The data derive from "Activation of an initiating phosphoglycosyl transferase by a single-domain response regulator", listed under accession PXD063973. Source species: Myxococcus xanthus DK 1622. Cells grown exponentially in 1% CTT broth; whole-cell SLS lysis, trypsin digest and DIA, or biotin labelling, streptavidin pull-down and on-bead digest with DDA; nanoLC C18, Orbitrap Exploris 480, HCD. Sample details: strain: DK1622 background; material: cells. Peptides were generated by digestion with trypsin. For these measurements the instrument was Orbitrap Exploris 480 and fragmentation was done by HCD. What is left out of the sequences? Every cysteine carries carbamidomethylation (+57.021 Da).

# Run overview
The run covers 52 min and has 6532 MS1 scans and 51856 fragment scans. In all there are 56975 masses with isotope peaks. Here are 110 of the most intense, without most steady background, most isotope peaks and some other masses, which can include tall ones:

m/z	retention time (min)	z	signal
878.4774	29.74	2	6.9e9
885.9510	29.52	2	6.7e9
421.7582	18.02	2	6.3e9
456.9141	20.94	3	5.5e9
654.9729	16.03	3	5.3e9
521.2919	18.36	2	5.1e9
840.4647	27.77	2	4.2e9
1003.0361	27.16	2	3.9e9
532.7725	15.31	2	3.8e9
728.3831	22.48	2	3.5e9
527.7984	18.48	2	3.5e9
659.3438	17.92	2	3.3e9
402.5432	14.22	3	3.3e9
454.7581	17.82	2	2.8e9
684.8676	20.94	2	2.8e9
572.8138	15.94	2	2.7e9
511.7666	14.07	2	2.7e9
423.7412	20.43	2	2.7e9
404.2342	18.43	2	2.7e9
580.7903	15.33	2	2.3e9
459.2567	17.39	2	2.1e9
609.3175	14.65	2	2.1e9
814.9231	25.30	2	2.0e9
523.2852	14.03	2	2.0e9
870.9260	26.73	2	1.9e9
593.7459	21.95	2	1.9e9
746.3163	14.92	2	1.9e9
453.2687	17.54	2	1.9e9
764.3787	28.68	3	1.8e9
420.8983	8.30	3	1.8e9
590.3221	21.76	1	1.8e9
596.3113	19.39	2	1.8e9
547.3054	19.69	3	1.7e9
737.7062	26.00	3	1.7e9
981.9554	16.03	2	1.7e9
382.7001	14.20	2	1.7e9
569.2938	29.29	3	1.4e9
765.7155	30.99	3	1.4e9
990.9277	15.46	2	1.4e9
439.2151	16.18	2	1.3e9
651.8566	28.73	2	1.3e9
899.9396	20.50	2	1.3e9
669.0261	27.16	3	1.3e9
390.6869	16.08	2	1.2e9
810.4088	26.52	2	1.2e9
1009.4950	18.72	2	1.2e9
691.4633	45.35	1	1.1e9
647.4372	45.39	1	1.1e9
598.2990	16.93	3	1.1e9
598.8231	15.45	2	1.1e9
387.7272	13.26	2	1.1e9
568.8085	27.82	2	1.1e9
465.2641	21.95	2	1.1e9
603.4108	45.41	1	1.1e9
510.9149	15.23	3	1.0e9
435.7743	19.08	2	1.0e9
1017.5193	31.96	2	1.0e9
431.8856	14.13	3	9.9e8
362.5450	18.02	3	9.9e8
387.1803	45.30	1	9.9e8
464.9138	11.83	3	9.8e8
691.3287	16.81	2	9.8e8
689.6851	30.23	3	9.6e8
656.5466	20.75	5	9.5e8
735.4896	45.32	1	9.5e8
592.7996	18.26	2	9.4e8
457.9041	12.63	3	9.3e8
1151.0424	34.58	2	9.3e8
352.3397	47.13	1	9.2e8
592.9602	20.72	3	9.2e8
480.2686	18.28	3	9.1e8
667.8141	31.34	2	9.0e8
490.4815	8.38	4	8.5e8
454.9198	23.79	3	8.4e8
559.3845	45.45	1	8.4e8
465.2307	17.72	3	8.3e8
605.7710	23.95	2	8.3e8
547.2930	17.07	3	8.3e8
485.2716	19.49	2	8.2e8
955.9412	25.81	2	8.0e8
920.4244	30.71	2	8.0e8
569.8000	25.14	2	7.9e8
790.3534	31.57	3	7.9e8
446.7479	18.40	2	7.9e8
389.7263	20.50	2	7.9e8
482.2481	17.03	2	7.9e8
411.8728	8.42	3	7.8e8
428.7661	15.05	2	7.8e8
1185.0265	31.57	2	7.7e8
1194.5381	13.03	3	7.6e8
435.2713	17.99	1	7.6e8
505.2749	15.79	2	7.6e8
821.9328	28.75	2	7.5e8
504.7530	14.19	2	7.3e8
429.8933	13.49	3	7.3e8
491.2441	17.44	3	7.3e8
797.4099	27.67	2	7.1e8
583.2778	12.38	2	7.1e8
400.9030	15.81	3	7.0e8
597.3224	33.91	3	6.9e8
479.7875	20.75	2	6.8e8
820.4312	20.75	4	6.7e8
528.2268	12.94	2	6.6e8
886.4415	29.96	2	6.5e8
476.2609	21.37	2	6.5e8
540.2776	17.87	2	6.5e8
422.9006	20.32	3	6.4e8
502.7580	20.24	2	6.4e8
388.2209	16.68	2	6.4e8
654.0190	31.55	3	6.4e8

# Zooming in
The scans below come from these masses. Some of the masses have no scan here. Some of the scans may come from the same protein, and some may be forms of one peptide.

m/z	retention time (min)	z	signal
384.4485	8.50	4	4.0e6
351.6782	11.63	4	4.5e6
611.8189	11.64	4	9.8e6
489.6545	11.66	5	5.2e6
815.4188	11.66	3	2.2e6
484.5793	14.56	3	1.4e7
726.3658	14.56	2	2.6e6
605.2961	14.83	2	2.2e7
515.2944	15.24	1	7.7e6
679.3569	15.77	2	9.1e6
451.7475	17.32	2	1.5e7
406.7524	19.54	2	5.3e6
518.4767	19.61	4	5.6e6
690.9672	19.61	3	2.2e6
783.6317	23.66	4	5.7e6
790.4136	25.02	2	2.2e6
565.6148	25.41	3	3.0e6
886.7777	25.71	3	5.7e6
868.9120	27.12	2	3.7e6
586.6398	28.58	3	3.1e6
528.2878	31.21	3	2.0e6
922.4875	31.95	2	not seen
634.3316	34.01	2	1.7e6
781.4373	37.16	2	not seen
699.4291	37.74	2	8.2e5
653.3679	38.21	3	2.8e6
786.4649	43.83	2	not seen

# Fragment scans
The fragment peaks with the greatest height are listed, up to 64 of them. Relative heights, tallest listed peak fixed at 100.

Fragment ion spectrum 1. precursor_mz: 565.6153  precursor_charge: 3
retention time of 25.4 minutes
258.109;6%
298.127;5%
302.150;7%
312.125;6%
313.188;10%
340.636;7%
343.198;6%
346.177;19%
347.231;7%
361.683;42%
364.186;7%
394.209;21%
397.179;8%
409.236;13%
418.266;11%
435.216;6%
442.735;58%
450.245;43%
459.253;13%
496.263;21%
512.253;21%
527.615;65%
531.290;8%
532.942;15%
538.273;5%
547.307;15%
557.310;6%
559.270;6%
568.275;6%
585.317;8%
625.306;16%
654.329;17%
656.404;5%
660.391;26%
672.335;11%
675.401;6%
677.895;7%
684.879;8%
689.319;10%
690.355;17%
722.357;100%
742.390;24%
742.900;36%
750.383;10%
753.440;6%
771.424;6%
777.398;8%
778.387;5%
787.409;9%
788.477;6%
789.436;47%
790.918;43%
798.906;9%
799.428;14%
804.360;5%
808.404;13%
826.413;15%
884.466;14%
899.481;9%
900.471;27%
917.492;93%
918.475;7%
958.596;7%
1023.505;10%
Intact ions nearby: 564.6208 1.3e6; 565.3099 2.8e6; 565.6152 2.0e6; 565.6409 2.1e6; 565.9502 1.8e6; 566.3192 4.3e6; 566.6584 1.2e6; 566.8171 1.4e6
Ranked matches: {"QALLMDPGFPESPHR": "99%"}
Source protein: Homoserine O-acetyltransferase (metXA, Q1CZY4)
Fragment matches:
m/z 409.24: y3
m/z 496.26: y4
m/z 625.31: y5
m/z 722.36: y6
m/z 361.68: y6 2+
m/z 435.22: y7 2+
m/z 1023.51: y9
m/z 512.25: y9 2+
m/z 313.19: b3
m/z 557.31: b5
m/z 672.34: b6
m/z 826.41: b8
m/z 654.33: b6-H2O
m/z 808.40: b8-H2O
m/z 302.15: PGF internal
Likely co-fragmented peptide: TLQELESALK/2 at m/z 566.32, with b3 343.20, y4 418.27, y5 547.31, y6 660.39, y7 789.44, y8 917.49

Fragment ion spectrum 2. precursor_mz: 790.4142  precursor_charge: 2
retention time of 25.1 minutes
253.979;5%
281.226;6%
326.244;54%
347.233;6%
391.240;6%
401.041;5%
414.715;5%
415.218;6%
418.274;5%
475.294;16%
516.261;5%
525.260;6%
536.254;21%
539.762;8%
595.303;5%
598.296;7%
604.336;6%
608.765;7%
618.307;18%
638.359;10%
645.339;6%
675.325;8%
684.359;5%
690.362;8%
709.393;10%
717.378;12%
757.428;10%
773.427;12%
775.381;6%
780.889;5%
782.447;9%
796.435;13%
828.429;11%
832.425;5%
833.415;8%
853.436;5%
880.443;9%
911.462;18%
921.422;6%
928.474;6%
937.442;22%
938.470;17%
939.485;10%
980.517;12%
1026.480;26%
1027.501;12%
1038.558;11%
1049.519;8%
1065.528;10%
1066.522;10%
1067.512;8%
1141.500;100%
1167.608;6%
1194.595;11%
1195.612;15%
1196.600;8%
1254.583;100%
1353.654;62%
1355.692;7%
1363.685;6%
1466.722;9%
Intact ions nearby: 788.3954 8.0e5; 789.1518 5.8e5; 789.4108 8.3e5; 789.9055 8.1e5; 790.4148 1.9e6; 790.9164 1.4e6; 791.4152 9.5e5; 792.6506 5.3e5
Ranked matches: {"ILVIDDDSAYGATVK": "99%"}
Source protein: Response regulator (MXAN_3605, Q1D6D0)
Fragment matches:
m/z 347.23: y3
m/z 418.27: y4
m/z 475.29: y5
m/z 638.36: y6
m/z 709.39: y7
m/z 796.44: y8
m/z 911.46: y9
m/z 1026.48: y10
m/z 1141.50: y11
m/z 1254.58: y12
m/z 1353.65: y13
m/z 1466.72: y14
m/z 326.24: b3
m/z 853.44: b8-H2O

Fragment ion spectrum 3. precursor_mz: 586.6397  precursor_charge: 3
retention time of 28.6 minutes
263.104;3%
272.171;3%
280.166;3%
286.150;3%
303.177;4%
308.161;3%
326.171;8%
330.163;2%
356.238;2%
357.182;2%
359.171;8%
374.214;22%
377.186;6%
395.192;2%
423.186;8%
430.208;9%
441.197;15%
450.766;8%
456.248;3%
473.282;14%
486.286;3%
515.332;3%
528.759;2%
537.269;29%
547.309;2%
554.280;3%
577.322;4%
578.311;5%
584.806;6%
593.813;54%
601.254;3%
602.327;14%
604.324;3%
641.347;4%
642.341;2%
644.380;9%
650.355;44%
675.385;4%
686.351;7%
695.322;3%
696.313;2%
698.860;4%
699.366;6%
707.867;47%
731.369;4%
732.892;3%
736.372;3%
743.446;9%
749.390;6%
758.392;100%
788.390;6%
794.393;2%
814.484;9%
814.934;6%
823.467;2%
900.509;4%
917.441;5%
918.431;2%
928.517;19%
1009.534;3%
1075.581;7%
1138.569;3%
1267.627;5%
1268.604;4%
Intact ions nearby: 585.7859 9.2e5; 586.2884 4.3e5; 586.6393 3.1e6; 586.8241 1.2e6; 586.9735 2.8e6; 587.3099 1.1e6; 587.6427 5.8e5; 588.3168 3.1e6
Ranked matches: {"ELTDLLREGEEVAQR": "99%"}
Source protein: Uncharacterized protein (MXAN_3740, Q1D5Z9)
Fragment matches:
m/z 303.18: y2
m/z 374.21: y3
m/z 473.28: y4
m/z 602.33: y5
m/z 731.37: y6
m/z 788.39: y7
m/z 917.44: y8
m/z 537.27: y9 2+
m/z 593.81: y10 2+
m/z 650.36: y11 2+
m/z 707.87: y12 2+
m/z 758.39: y13 2+
m/z 814.93: y14 2+
m/z 286.15: y2-NH3
m/z 528.76: y9-NH3 2+
m/z 584.81: y10-H2O 2+
m/z 641.35: y11-H2O 2+
m/z 698.86: y12-H2O 2+
m/z 749.39: y13-H2O 2+
m/z 326.17: b3-H2O
m/z 441.20: b4-H2O
m/z 554.28: b5-H2O
m/z 823.47: b7-H2O
m/z 1009.53: b9-H2O
m/z 1138.57: b10-H2O
m/z 1267.63: b11-H2O
m/z 1268.60: b11-NH3
m/z 330.16: LTD internal
m/z 699.37: y12-H2O 2+ isotope

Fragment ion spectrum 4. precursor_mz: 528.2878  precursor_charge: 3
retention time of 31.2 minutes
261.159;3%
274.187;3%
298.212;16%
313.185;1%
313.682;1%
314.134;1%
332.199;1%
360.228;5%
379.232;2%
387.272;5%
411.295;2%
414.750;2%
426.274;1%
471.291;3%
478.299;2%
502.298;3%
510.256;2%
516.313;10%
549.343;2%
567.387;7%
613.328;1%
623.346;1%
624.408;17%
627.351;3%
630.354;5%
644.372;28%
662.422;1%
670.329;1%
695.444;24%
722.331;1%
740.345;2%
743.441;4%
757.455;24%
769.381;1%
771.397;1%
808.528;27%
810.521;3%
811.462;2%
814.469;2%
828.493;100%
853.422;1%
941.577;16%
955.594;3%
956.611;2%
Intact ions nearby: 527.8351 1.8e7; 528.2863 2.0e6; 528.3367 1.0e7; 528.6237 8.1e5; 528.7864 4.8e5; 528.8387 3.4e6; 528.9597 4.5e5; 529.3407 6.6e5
Ranked matches: {"VAGAAAEAGAALQDVLR": "90%"}
Source protein: Dihydroxyacetone kinase family protein (MXAN_0618, Q1DEN7)
Fragment matches:
m/z 387.27: y3
m/z 502.30: y4
m/z 630.35: y5
m/z 743.44: y6
m/z 814.47: y7
m/z 769.38: b10
m/z 613.33: y5-NH3
Likely co-fragmented peptide: ILALQELVR/2 at m/z 527.83, with y2 274.19, b3 298.21, b4 411.30, y4 516.31, y5 644.37, y6 757.46, y7 828.49, y8 941.58

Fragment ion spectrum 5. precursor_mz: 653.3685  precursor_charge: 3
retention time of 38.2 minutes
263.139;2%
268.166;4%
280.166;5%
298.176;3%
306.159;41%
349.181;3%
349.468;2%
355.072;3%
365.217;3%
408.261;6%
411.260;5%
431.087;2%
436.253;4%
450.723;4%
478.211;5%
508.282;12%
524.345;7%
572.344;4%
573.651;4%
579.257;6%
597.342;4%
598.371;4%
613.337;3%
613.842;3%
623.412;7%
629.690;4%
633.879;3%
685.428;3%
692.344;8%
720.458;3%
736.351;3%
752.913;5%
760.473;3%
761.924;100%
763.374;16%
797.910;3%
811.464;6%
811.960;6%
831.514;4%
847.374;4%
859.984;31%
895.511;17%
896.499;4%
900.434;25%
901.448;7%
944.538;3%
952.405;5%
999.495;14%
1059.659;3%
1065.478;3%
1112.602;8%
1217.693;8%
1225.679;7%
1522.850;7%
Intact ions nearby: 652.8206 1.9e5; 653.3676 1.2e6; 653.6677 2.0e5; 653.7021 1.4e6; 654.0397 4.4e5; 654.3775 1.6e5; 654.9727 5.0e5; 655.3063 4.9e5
Ranked matches: {"APAPVPTVLLVHALTGDMR": "99%"}
Source protein: Homoserine O-acetyltransferase (metXA, Q1CZY4)
Fragment matches:
m/z 306.16: y2
m/z 478.21: y4
m/z 579.26: y5
m/z 692.34: y6
m/z 763.37: y7
m/z 900.43: y8
m/z 450.72: y8 2+
m/z 999.50: y9
m/z 1112.60: y10
m/z 1225.68: y11
m/z 613.34: y11 2+
m/z 1522.85: y14
m/z 761.92: y14 2+
m/z 811.46: y15 2+
m/z 859.98: y16 2+
m/z 895.51: y17 2+
m/z 597.34: y17 3+
m/z 629.69: y18 3+
m/z 436.25: b5
m/z 598.37: b12 2+
m/z 633.88: b13 2+
m/z 752.91: y14-H2O 2+
m/z 408.26: a5
m/z 268.17: APV internal
m/z 280.17: VPT-H2O internal
m/z 298.18: VPT internal
m/z 365.22: PAPV internal
m/z 411.26: PTVL internal
m/z 524.35: PTVLL internal
m/z 623.41: PTVLLV internal
m/z 613.84: y11 2+ isotope
m/z 811.96: y15 2+ isotope

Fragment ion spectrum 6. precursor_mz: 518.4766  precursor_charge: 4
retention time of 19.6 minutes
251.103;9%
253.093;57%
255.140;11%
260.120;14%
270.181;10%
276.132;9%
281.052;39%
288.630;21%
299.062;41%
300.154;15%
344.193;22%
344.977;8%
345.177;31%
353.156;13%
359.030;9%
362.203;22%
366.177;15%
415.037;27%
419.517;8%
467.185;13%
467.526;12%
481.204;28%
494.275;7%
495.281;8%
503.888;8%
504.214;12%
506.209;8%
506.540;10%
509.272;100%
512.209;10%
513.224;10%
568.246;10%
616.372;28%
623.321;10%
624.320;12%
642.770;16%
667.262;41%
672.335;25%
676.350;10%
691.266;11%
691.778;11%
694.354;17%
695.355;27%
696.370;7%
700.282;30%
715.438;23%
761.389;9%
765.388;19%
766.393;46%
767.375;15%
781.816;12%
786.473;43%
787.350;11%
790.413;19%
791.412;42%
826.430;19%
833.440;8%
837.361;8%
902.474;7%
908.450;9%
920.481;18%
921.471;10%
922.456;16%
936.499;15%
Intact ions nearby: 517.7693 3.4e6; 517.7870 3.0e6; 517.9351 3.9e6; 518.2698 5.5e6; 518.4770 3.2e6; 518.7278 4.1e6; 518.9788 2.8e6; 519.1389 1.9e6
Ranked matches: {"DHLDYHKDMEDYFQSK": "90%"}
Source protein: UDP-N-acetylmuramoyl-L-alanyl-D-glutamate--2,6-diaminopimelate ligase (murE, Q1D0S5)
Fragment matches:
m/z 362.20: y3
m/z 509.27: y4
m/z 255.14: y4 2+
m/z 672.34: y5
m/z 253.09: b2
m/z 366.18: b3
m/z 481.20: b4
m/z 642.77: b10 2+
m/z 700.28: b11 2+
m/z 781.82: b12 2+
m/z 344.19: y3-H2O
m/z 345.18: y3-NH3
m/z 504.21: b8-NH3 2+
Likely co-fragmented peptide: HNTPCGVAVDAALVK/3 at m/z 517.94, with b3 353.16, b6 667.26, y7 715.44, y8 786.47, b8 837.36

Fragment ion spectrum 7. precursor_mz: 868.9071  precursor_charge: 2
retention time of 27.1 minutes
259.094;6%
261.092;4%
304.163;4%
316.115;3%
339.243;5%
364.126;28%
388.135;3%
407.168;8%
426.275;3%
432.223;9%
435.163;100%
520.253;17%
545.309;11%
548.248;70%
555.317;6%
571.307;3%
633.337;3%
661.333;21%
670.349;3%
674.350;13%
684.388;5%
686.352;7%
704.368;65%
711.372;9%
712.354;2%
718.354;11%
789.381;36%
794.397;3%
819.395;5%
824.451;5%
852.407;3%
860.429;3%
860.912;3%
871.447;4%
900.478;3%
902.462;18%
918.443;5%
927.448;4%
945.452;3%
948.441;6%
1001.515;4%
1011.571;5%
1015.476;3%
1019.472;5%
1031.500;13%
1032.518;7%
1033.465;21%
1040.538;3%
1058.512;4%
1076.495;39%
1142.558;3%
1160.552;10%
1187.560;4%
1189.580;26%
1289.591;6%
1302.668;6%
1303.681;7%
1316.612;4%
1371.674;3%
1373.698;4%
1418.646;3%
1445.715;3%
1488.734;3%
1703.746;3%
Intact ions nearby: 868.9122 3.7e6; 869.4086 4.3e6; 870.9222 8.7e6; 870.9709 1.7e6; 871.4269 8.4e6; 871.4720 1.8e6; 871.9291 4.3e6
Ranked matches: no confident match
Seems to contain ions of: AIKEELGEMGEEEEELDELQER/3 at m/z 869.07, with y2 304.16, y3 432.22, b5 571.31, y5 674.35, b6 684.39, y7 902.46, y8 1031.50, b10 1058.51, b11 1187.56, y10 1289.59, b12 1316.61

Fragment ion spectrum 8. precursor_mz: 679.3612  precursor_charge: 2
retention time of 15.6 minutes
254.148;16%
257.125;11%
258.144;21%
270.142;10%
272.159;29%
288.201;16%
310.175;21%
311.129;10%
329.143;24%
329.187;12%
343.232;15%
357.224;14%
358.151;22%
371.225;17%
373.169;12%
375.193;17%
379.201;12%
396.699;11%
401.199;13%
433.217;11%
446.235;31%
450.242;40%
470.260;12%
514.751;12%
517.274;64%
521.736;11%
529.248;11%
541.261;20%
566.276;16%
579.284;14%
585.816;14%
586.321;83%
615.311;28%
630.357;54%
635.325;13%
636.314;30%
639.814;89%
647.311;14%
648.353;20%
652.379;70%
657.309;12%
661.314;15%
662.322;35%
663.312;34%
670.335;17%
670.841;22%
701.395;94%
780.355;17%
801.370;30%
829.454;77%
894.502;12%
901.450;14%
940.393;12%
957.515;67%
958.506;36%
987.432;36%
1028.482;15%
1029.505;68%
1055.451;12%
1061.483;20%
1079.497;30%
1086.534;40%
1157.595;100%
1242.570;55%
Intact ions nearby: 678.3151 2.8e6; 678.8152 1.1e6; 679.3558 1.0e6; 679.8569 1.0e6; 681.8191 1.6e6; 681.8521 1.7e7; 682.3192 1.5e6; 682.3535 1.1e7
Ranked matches: {"TVAEQQALAAEAR": "90%"}
Source protein: Homoserine O-acetyltransferase (metXA, Q1CZY4)
Fragment matches:
m/z 375.19: y3
m/z 446.24: y4
m/z 517.27: y5
m/z 630.36: y6
m/z 701.40: y7
m/z 829.45: y8
m/z 957.52: y9
m/z 1086.53: y10
m/z 1157.60: y11
m/z 272.16: b3
m/z 401.20: b4
m/z 657.31: b6
m/z 470.26: y9-H2O 2+
m/z 254.15: b3-H2O
m/z 670.84: precursor-NH3 2+
m/z 329.14: AEQ internal

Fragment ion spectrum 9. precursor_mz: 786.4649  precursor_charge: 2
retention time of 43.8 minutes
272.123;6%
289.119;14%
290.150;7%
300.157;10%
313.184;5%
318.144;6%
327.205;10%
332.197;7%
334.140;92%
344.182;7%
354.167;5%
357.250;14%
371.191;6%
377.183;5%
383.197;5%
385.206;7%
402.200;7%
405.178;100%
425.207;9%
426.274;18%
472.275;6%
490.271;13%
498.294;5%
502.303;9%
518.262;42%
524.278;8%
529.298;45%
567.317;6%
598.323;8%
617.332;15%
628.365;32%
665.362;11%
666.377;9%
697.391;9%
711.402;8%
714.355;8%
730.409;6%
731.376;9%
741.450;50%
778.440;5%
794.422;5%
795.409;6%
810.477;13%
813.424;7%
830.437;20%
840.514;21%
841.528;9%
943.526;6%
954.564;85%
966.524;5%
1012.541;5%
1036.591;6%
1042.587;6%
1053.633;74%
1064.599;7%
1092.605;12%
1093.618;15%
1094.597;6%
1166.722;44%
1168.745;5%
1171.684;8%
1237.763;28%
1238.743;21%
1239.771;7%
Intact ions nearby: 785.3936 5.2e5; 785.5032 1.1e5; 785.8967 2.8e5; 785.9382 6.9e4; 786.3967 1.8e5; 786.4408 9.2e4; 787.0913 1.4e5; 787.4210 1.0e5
Ranked matches: no peptide assigned

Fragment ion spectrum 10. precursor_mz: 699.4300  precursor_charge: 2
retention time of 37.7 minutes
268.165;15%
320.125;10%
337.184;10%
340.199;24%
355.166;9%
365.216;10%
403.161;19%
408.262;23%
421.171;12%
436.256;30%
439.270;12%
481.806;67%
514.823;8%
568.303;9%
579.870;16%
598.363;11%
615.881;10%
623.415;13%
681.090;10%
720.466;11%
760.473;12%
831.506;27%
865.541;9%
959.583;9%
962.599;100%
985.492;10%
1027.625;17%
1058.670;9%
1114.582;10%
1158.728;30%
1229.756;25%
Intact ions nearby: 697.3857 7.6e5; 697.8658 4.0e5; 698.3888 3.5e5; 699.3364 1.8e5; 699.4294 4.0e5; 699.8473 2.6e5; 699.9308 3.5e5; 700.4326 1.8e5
Relative to scan 5, this peptide measures about 560.24 Da lighter. The peaks in common include that scan's b5 and b12 2+. Moved by the same mass, divided by the ion's charge: scan 5's y8 to 340.20 (y3 here), y14 to 962.60 (y9 here), y14 2+ to 481.81 (y9 2+ here), y16 2+ to 579.87 (y11 2+ here).
Ranked matches: {"APAPVPTVLLVHAL": "99%"}
Source protein: Homoserine O-acetyltransferase (metXA, Q1CZY4)
Fragment matches:
m/z 340.20: y3
m/z 439.27: y4
m/z 865.54: y8
m/z 962.60: y9
m/z 481.81: y9 2+
m/z 1158.73: y11
m/z 579.87: y11 2+
m/z 1229.76: y12
m/z 337.18: b4
m/z 436.26: b5
m/z 959.58: b10
m/z 1058.67: b11
m/z 598.36: b12 2+
m/z 408.26: a5
m/z 268.17: APV internal
m/z 365.22: PAPV internal
m/z 623.42: PTVLLV internal

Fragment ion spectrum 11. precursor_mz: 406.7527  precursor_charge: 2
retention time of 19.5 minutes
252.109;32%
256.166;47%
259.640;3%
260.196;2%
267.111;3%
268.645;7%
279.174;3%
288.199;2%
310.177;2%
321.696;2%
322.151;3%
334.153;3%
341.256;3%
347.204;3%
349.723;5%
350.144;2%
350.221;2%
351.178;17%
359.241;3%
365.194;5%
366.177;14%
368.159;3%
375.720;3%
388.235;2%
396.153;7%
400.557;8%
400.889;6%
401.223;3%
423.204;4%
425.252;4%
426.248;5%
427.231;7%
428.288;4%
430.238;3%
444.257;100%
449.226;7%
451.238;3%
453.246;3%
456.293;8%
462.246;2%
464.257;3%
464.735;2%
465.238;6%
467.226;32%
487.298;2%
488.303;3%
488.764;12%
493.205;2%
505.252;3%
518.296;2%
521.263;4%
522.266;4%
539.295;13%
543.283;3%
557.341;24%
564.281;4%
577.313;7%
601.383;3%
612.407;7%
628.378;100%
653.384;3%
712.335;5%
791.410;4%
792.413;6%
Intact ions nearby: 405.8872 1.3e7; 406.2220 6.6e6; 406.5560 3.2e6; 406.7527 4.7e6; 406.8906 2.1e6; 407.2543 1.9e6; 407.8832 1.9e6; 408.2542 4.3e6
Ranked matches: {"ALALPTAR": "99%"}
Source protein: Homoserine O-acetyltransferase (metXA, Q1CZY4)
Fragment matches:
m/z 347.20: y3
m/z 444.26: y4
m/z 557.34: y5
m/z 279.17: y5 2+
m/z 628.38: y6
m/z 256.17: b3
m/z 426.25: y4-H2O
m/z 427.23: y4-NH3

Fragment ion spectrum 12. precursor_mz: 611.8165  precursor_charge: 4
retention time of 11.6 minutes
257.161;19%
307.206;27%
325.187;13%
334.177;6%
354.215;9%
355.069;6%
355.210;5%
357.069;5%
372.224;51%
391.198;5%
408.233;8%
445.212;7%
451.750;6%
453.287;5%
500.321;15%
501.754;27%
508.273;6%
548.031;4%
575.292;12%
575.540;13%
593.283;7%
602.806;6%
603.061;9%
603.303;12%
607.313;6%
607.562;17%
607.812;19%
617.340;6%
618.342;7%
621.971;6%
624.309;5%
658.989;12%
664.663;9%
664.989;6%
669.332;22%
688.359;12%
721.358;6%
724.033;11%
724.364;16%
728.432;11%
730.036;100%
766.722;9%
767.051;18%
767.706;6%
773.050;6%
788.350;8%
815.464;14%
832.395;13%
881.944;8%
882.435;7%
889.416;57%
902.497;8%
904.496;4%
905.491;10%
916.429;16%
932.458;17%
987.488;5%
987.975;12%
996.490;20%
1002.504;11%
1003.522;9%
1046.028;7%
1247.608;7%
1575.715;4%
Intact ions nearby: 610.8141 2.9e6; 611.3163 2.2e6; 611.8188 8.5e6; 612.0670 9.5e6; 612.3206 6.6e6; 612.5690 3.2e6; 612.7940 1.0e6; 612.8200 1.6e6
Ranked matches: {"KQPVQTCNLKEDTSSDIKPGAK": "99%"}
Source protein: GAF domain-containing protein (MXAN_3134, Q1D7N6)
Fragment matches:
m/z 372.22: y4
m/z 500.32: y5
m/z 307.21: y6 2+
m/z 728.43: y7
m/z 815.46: y8
m/z 408.23: y8 2+
m/z 902.50: y9
m/z 451.75: y9 2+
m/z 1247.61: y12
m/z 624.31: y12 2+
m/z 688.36: y13 2+
m/z 881.94: y16 2+
m/z 932.46: y17 2+
m/z 621.97: y17 3+
m/z 996.49: y18 2+
m/z 664.66: y18 3+
m/z 1046.03: y19 2+
m/z 730.04: y20 3+
m/z 257.16: b2
m/z 354.22: b3
m/z 453.29: b4
m/z 721.36: b12 2+
m/z 916.43: b16 2+
m/z 724.03: b19 3+
m/z 766.72: b21 3+
m/z 987.49: y18-H2O 2+
m/z 987.98: y18-NH3 2+
m/z 607.31: precursor-H2O 4+
m/z 607.56: precursor-NH3 4+
m/z 325.19: QPV internal
m/z 607.81: precursor-NH3 4+ isotope
m/z 724.36: b19 3+ isotope
m/z 767.05: b21 3+ isotope
Likely co-fragmented peptide: GYIGYGQEHAK/2 at m/z 611.79, with b3 334.18, y3 355.21, b4 391.20, y6 669.33, y7 832.40, y8 889.42, y9 1002.50

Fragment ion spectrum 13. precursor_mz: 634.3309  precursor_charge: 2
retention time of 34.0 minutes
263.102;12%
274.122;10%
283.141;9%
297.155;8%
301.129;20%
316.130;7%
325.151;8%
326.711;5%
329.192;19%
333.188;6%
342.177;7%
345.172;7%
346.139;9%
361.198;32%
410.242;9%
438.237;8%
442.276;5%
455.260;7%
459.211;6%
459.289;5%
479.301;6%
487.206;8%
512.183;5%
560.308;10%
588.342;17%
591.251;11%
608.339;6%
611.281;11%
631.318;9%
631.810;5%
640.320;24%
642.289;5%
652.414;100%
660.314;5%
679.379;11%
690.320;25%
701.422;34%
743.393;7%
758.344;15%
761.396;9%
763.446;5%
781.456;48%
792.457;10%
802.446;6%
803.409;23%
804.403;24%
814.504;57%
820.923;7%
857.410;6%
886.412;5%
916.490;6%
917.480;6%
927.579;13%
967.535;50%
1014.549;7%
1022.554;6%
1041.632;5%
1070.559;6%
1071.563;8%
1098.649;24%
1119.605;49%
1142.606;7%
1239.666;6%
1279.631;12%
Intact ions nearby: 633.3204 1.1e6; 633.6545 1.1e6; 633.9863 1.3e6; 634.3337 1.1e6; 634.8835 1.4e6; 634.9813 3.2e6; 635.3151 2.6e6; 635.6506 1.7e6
Ranked matches: {"GGWWEPLIGPR": "99%"}
Source protein: Homoserine O-acetyltransferase (metXA, Q1CZY4)
Fragment matches:
m/z 329.19: y3
m/z 442.28: y4
m/z 652.41: y6
m/z 326.71: y6 2+
m/z 781.46: y7
m/z 967.54: y8
m/z 301.13: b3
m/z 487.21: b4
m/z 763.45: y7-H2O
m/z 459.21: a4
Likely co-fragmented peptide: GLGNILLEQALK/2 at m/z 634.88, with b4 342.18, b5 455.26, y4 459.29, y6 701.42, y7 814.50, y8 927.58, y9 1041.63, y10 1098.65

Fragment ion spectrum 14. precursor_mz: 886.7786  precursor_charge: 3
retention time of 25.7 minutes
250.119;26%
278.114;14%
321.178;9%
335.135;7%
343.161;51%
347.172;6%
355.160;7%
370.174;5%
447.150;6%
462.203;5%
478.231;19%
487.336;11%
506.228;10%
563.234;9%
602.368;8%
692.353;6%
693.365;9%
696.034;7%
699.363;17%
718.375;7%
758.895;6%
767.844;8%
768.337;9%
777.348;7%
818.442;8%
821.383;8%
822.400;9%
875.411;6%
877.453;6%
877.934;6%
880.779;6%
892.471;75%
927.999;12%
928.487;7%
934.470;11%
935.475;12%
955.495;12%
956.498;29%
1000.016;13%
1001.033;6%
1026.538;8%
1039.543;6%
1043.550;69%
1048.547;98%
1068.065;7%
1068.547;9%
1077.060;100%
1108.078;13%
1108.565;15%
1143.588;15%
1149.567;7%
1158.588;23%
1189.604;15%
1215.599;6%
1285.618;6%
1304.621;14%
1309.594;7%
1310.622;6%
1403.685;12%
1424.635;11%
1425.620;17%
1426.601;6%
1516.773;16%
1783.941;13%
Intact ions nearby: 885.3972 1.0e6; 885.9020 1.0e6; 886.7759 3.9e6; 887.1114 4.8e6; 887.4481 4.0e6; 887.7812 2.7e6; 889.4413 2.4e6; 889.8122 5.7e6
Ranked matches: {"VENYGPSGAPAVLVDYAHTDDALKR": "99%"}
Source protein: UDP-N-acetylmuramoyl-L-alanyl-D-glutamate--2,6-diaminopimelate ligase (murE, Q1D0S5)
Fragment matches:
m/z 487.34: y4
m/z 602.37: y5
m/z 818.44: y7
m/z 955.50: y8
m/z 1026.54: y9
m/z 1189.60: y10
m/z 1304.62: y11
m/z 1403.69: y12
m/z 1516.77: y13
m/z 758.90: y13 2+
m/z 1783.94: y16
m/z 892.47: y16 2+
m/z 928.00: y17 2+
m/z 956.50: y18 2+
m/z 1000.02: y19 2+
m/z 1048.55: y20 2+
m/z 1077.06: y21 2+
m/z 1158.59: y22 2+
m/z 1215.60: y23 2+
m/z 343.16: b3
m/z 506.23: b4
m/z 1039.54: y20-H2O 2+
m/z 1068.07: y21-H2O 2+
m/z 1068.55: y21-NH3 2+
m/z 1149.57: y22-H2O 2+
m/z 478.23: a4
m/z 880.78: precursor-H2O 3+
m/z 250.12: NY-CO internal
m/z 278.11: NY internal
m/z 335.14: NYG internal
Likely co-fragmented peptide: FAQDCDVLEEELSSK/2 at m/z 885.40, with y3 321.18, b3 347.17, b4 462.20, y6 692.35, y8 934.47

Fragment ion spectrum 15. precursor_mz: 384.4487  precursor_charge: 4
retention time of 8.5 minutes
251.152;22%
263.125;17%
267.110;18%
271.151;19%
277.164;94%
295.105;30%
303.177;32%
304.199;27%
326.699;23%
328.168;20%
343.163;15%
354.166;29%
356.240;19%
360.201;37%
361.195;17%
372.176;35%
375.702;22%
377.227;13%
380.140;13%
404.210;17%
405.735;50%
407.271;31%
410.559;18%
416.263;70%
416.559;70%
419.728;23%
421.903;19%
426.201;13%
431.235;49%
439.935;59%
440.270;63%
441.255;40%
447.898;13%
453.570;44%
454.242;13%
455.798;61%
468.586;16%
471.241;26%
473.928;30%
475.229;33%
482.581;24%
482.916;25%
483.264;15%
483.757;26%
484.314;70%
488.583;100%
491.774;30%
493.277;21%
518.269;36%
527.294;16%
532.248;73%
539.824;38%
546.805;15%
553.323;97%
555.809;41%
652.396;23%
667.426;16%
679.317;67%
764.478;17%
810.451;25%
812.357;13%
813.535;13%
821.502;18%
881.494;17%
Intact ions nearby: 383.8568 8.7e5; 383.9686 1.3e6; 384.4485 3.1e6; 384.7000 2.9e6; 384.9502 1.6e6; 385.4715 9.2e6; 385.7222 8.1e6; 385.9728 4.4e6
Ranked matches: {"ASEHGATAGTVHLQR": "99%"}
Source protein: GAF domain-containing protein (MXAN_3134, Q1D7N6)
Fragment matches:
m/z 303.18: y2
m/z 416.26: y3
m/z 553.32: y4
m/z 277.16: y4 2+
m/z 652.40: y5
m/z 326.70: y5 2+
m/z 377.23: y6 2+
m/z 810.45: y7
m/z 405.74: y7 2+
m/z 881.49: y8
m/z 441.26: y8 2+
m/z 491.77: y9 2+
m/z 527.29: y10 2+
m/z 555.81: y11 2+
m/z 416.56: y12 3+
m/z 488.58: y14 3+
m/z 483.26: y9-NH3 2+
m/z 546.81: y11-H2O 2+

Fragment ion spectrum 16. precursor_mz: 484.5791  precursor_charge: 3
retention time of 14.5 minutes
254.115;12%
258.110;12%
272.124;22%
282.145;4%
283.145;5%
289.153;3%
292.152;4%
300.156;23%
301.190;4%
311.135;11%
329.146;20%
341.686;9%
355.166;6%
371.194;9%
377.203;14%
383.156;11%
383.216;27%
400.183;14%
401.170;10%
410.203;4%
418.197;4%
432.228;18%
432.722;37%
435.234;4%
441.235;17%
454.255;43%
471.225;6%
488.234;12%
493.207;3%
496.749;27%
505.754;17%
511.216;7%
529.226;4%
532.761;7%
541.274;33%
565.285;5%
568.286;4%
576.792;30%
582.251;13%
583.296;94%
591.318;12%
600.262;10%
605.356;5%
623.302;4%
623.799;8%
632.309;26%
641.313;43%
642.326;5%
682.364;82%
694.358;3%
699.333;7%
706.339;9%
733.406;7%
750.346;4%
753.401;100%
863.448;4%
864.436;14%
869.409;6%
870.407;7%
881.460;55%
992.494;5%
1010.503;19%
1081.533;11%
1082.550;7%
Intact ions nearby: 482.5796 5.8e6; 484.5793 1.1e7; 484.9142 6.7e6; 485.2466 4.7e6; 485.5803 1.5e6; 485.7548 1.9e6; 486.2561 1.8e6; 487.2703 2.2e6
Ranked matches: {"AVEAAEQAVEAHAR": "99%"}
Source protein: Uncharacterized protein (MXAN_3740, Q1D5Z9)
Fragment matches:
m/z 383.22: y3
m/z 454.26: y4
m/z 583.30: y5
m/z 292.15: y5 2+
m/z 682.36: y6
m/z 341.69: y6 2+
m/z 753.40: y7
m/z 377.20: y7 2+
m/z 881.46: y8
m/z 441.24: y8 2+
m/z 1010.50: y9
m/z 505.75: y9 2+
m/z 1081.53: y10
m/z 541.27: y10 2+
m/z 576.79: y11 2+
m/z 641.31: y12 2+
m/z 300.16: b3
m/z 371.19: b4
m/z 699.33: b7
m/z 565.29: y5-H2O
m/z 283.15: y5-H2O 2+
m/z 863.45: y8-H2O
m/z 864.44: y8-NH3
m/z 432.23: y8-H2O 2+
m/z 432.72: y8-NH3 2+
m/z 992.49: y9-H2O
m/z 496.75: y9-H2O 2+
m/z 532.76: y10-NH3 2+
m/z 632.31: y12-H2O 2+
m/z 282.15: b3-H2O
m/z 254.12: EAA-H2O internal
m/z 258.11: EQ internal
m/z 272.12: EAA internal
m/z 311.14: AEQ-H2O internal
m/z 329.15: AEQ internal
m/z 400.18: AAEQ internal
m/z 401.17: EAAE internal

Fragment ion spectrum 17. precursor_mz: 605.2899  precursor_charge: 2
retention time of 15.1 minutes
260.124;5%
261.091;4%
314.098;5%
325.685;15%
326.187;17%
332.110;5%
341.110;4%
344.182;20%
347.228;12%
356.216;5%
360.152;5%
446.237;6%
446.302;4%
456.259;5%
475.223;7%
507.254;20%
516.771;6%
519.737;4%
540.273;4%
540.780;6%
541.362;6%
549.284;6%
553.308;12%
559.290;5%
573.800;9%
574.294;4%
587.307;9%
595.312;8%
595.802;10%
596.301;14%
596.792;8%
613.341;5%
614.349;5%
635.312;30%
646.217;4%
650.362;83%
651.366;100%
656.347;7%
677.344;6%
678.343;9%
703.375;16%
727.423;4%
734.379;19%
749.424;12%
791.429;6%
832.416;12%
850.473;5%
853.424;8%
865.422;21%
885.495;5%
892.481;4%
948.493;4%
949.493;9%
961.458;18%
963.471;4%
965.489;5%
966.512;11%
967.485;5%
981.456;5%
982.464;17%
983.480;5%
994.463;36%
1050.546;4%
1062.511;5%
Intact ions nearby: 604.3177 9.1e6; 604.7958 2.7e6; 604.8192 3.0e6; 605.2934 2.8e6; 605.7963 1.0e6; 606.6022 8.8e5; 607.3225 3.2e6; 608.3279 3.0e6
Ranked matches: {"FTEEGSLAAER": "90%"}
Source protein: GAF domain-containing protein (MXAN_3134, Q1D7N6)
Fragment matches:
m/z 446.24: y4
m/z 703.38: y7
m/z 832.42: y8
m/z 961.46: y9
m/z 1062.51: y10
m/z 360.15: b3-H2O

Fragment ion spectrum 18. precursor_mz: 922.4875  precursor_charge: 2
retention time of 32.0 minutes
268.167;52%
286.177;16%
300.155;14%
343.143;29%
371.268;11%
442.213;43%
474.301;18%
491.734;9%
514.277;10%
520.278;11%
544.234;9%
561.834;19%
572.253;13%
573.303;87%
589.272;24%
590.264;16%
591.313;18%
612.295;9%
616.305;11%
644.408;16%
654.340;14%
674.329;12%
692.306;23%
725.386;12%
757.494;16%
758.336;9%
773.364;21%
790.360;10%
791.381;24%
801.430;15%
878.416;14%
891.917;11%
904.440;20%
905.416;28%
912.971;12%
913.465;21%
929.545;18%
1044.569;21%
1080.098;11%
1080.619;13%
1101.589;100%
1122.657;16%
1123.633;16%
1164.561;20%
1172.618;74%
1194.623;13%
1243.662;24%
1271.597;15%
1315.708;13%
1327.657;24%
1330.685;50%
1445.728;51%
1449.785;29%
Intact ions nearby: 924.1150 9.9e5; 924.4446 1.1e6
Ranked matches: {"LTALDSAAGDGDLGLSLVR": "99%"}
Source protein: Dihydroxyacetone kinase family protein (MXAN_0618, Q1DEN7)
Fragment matches:
m/z 474.30: y4
m/z 644.41: y6
m/z 757.49: y7
m/z 929.55: y9
m/z 1044.57: y10
m/z 1101.59: y11
m/z 1172.62: y12
m/z 1243.66: y13
m/z 1330.69: y14
m/z 1445.73: y15
m/z 286.18: b3
m/z 514.28: b5
m/z 268.17: b3-H2O
m/z 654.34: b7-H2O
m/z 725.39: b8-H2O
m/z 300.16: ALD internal

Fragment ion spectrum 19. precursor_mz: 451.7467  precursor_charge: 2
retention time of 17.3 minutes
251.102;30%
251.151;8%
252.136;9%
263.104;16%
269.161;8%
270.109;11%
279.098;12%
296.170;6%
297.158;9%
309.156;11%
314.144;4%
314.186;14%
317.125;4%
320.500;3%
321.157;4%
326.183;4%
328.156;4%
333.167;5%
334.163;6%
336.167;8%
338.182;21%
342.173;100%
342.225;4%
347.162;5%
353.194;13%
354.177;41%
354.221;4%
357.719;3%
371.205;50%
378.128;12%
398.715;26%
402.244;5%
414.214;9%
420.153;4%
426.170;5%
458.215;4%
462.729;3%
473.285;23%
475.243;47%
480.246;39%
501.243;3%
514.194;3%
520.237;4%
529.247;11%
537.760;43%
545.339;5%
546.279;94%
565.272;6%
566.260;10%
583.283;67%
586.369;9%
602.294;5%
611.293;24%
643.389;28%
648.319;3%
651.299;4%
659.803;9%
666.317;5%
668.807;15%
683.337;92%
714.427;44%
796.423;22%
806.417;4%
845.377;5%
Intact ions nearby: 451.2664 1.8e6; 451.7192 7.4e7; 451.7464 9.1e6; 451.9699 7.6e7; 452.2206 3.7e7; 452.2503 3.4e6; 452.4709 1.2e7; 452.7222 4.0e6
Ranked matches: {"GMAGLAQVR": "90%"}
Source protein: GAF domain-containing protein (MXAN_3134, Q1D7N6)
Fragment matches:
m/z 402.24: y3
m/z 473.29: y4
m/z 586.37: y5
m/z 643.39: y6
m/z 714.43: y7
m/z 357.72: y7 2+
m/z 317.13: b4
m/z 501.24: b6
m/z 611.29: b7-H2O
Likely co-fragmented peptide: KGQGPDFDYLHAHYR/4 at m/z 451.72, with y2 338.18, b4 371.21, y3 475.24, y4 546.28, b6 583.28, y5 683.34, y6 796.42, b8 845.38

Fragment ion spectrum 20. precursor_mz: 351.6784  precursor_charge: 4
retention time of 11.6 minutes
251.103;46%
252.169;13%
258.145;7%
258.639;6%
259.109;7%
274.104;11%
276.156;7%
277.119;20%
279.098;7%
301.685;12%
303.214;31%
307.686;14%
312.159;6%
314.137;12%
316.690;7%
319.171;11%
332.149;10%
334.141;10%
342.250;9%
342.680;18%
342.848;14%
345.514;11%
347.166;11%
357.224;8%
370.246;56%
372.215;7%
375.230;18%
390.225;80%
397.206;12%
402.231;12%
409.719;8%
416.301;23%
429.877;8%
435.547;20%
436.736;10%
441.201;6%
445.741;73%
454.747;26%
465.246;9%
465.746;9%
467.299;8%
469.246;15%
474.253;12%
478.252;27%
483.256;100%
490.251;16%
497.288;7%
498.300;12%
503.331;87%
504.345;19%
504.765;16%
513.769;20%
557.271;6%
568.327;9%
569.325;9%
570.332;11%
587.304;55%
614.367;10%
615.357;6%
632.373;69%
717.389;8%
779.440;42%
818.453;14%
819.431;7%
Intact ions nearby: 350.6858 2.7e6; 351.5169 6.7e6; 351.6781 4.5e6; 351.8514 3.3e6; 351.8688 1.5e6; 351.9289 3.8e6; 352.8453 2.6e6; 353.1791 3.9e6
Ranked matches: {"VDYAHTDDALKR": "99%"}
Source protein: UDP-N-acetylmuramoyl-L-alanyl-D-glutamate--2,6-diaminopimelate ligase (murE, Q1D0S5)
Fragment matches:
m/z 303.21: y2
m/z 416.30: y3
m/z 301.69: y5 2+
m/z 717.39: y6
m/z 409.72: y7 2+
m/z 478.25: y8 2+
m/z 319.17: y8 3+
m/z 513.77: y9 2+
m/z 342.85: y9 3+
m/z 397.21: y10 3+
m/z 435.55: y11 3+
m/z 469.25: y8-H2O 2+
m/z 504.77: y9-H2O 2+

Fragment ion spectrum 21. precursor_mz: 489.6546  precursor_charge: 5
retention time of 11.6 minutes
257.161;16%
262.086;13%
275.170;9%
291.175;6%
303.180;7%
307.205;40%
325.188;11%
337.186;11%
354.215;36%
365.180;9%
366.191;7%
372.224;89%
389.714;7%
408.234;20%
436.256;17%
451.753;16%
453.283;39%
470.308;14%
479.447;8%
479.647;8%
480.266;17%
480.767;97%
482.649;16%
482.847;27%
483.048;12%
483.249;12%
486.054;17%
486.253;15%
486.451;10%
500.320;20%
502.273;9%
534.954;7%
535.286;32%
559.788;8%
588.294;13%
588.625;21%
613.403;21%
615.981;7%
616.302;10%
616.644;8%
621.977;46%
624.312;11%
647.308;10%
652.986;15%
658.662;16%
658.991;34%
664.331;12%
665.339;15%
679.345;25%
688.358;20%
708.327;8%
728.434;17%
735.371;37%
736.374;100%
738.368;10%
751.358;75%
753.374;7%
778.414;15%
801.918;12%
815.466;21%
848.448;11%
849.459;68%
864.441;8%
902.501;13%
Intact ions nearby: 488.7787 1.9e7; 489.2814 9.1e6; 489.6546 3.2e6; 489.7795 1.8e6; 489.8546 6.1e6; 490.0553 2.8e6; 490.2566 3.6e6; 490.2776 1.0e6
The same neutral mass as scan 12, in a different charge state and at about the same time. Recurring here: that scan's y7, y8, y8 2+, y9, y9 2+, y12 2+, y13 2+ and y17 3+.
Ranked matches: {"KQPVQTCNLKEDTSSDIKPGAK": "99%"}
Source protein: GAF domain-containing protein (MXAN_3134, Q1D7N6)
Fragment matches:
m/z 275.17: y3
m/z 372.22: y4
m/z 500.32: y5
m/z 613.40: y6
m/z 307.21: y6 2+
m/z 728.43: y7
m/z 815.47: y8
m/z 408.23: y8 2+
m/z 902.50: y9
m/z 451.75: y9 2+
m/z 502.27: y10 2+
m/z 559.79: y11 2+
m/z 624.31: y12 2+
m/z 688.36: y13 2+
m/z 801.92: y15 2+
m/z 534.95: y15 3+
m/z 588.29: y16 3+
m/z 621.98: y17 3+
m/z 257.16: b2
m/z 354.22: b3
m/z 453.28: b4
m/z 291.18: b5 2+
m/z 679.35: y13-H2O 2+
m/z 337.19: b3-NH3
m/z 436.26: b4-NH3
m/z 486.05: precursor-H2O 5+
m/z 486.25: precursor-NH3 5+
m/z 262.09: TC internal
m/z 325.19: QPV internal
m/z 486.45: precursor-NH3 5+ isotope
m/z 588.63: y16 3+ isotope

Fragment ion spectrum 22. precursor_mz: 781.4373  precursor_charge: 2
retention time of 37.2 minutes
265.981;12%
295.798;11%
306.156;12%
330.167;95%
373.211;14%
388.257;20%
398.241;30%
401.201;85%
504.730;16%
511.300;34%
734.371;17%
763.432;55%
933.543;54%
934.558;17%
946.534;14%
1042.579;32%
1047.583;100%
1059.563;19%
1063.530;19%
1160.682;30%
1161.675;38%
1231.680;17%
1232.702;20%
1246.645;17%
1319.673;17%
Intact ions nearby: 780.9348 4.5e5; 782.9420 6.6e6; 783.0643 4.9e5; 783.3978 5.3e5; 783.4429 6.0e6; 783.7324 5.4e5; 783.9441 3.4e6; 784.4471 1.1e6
Ranked matches: {"TDLAINGIDFILQK as its M+1 isotope": "90%"}
Source protein: Response regulator (MXAN_3605, Q1D6D0)
Fragment matches:
m/z 388.26: y3
m/z 763.43: y6
m/z 933.54: y8
m/z 1047.58: y9
m/z 1160.68: y10
m/z 330.17: b3
m/z 401.20: b4
m/z 373.21: a4
m/z 398.24: INGI internal

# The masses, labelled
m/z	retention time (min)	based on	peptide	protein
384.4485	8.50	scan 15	ASEHGATAGTVHLQR	GAF domain-containing protein (Q1D7N6)
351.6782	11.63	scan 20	VDYAHTDDALKR	murE
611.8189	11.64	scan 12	KQPVQTCNLKEDTSSDIKPGAK	GAF domain-containing protein (Q1D7N6)
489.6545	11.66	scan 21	KQPVQTCNLKEDTSSDIKPGAK	GAF domain-containing protein (Q1D7N6)
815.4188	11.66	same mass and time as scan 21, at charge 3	KQPVQTCNLKEDTSSDIKPGAK	GAF domain-containing protein (Q1D7N6)
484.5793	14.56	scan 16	AVEAAEQAVEAHAR	Uncharacterized protein (Q1D5Z9)
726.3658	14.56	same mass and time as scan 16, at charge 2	AVEAAEQAVEAHAR	Uncharacterized protein (Q1D5Z9)
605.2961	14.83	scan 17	FTEEGSLAAER	GAF domain-containing protein (Q1D7N6)
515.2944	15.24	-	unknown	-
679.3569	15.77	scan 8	TVAEQQALAAEAR	metXA
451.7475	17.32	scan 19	GMAGLAQVR	GAF domain-containing protein (Q1D7N6)
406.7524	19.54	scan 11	ALALPTAR	metXA
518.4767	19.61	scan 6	DHLDYHKDMEDYFQSK	murE
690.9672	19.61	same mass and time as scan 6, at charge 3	DHLDYHKDMEDYFQSK	murE
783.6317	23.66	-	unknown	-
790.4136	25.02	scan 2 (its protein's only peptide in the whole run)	ILVIDDDSAYGATVK	Response regulator (Q1D6D0) (rests on one peptide)
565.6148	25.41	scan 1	QALLMDPGFPESPHR	metXA
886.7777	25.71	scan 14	VENYGPSGAPAVLVDYAHTDDALKR	murE
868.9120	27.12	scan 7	unknown	-
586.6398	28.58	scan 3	ELTDLLREGEEVAQR	Uncharacterized protein (Q1D5Z9)
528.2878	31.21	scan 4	VAGAAAEAGAALQDVLR	Dihydroxyacetone kinase family protein (Q1DEN7)
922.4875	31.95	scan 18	LTALDSAAGDGDLGLSLVR	Dihydroxyacetone kinase family protein (Q1DEN7)
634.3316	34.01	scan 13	GGWWEPLIGPR	metXA
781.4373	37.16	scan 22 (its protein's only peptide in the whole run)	TDLAINGIDFILQK as its M+1 isotope	Response regulator (Q1D6D0) (rests on one peptide)
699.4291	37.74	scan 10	APAPVPTVLLVHAL	metXA
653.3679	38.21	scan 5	APAPVPTVLLVHALTGDMR	metXA
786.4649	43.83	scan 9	unknown	-

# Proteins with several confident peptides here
- Scans 1, 5, 8, 10, 11 and 13: 6 peptides of Homoserine O-acetyltransferase (metXA, Q1CZY4). These scans cover residues 69-81, 88-106, 111-121, 252-266 and 408-415 of its 439 residues.
- Scans 2 and 22: 2 peptides of Response regulator (MXAN_3605, Q1D6D0). These scans cover residues 7-21 and 96-109 of its 193 residues.
- Scans 3 and 16: 2 peptides of Uncharacterized protein (MXAN_3740, Q1D5Z9). These scans cover residues 104-132 of its 153 residues.
- Scans 4 and 18: 2 peptides of Dihydroxyacetone kinase family protein (MXAN_0618, Q1DEN7). These scans cover residues 162-178 and 385-403 of its 566 residues.
- Scans 6, 14 and 20: 3 peptides of UDP-N-acetylmuramoyl-L-alanyl-D-glutamate--2,6-diaminopimelate ligase (murE, Q1D0S5). These scans cover residues 204-219 and 339-363 of its 507 residues.
- Scans 12, 15, 17, 19 and 21: 4 peptides of GAF domain-containing protein (MXAN_3134, Q1D7N6). These scans cover residues 19-33, 61-91 and 118-128 of its 144 residues.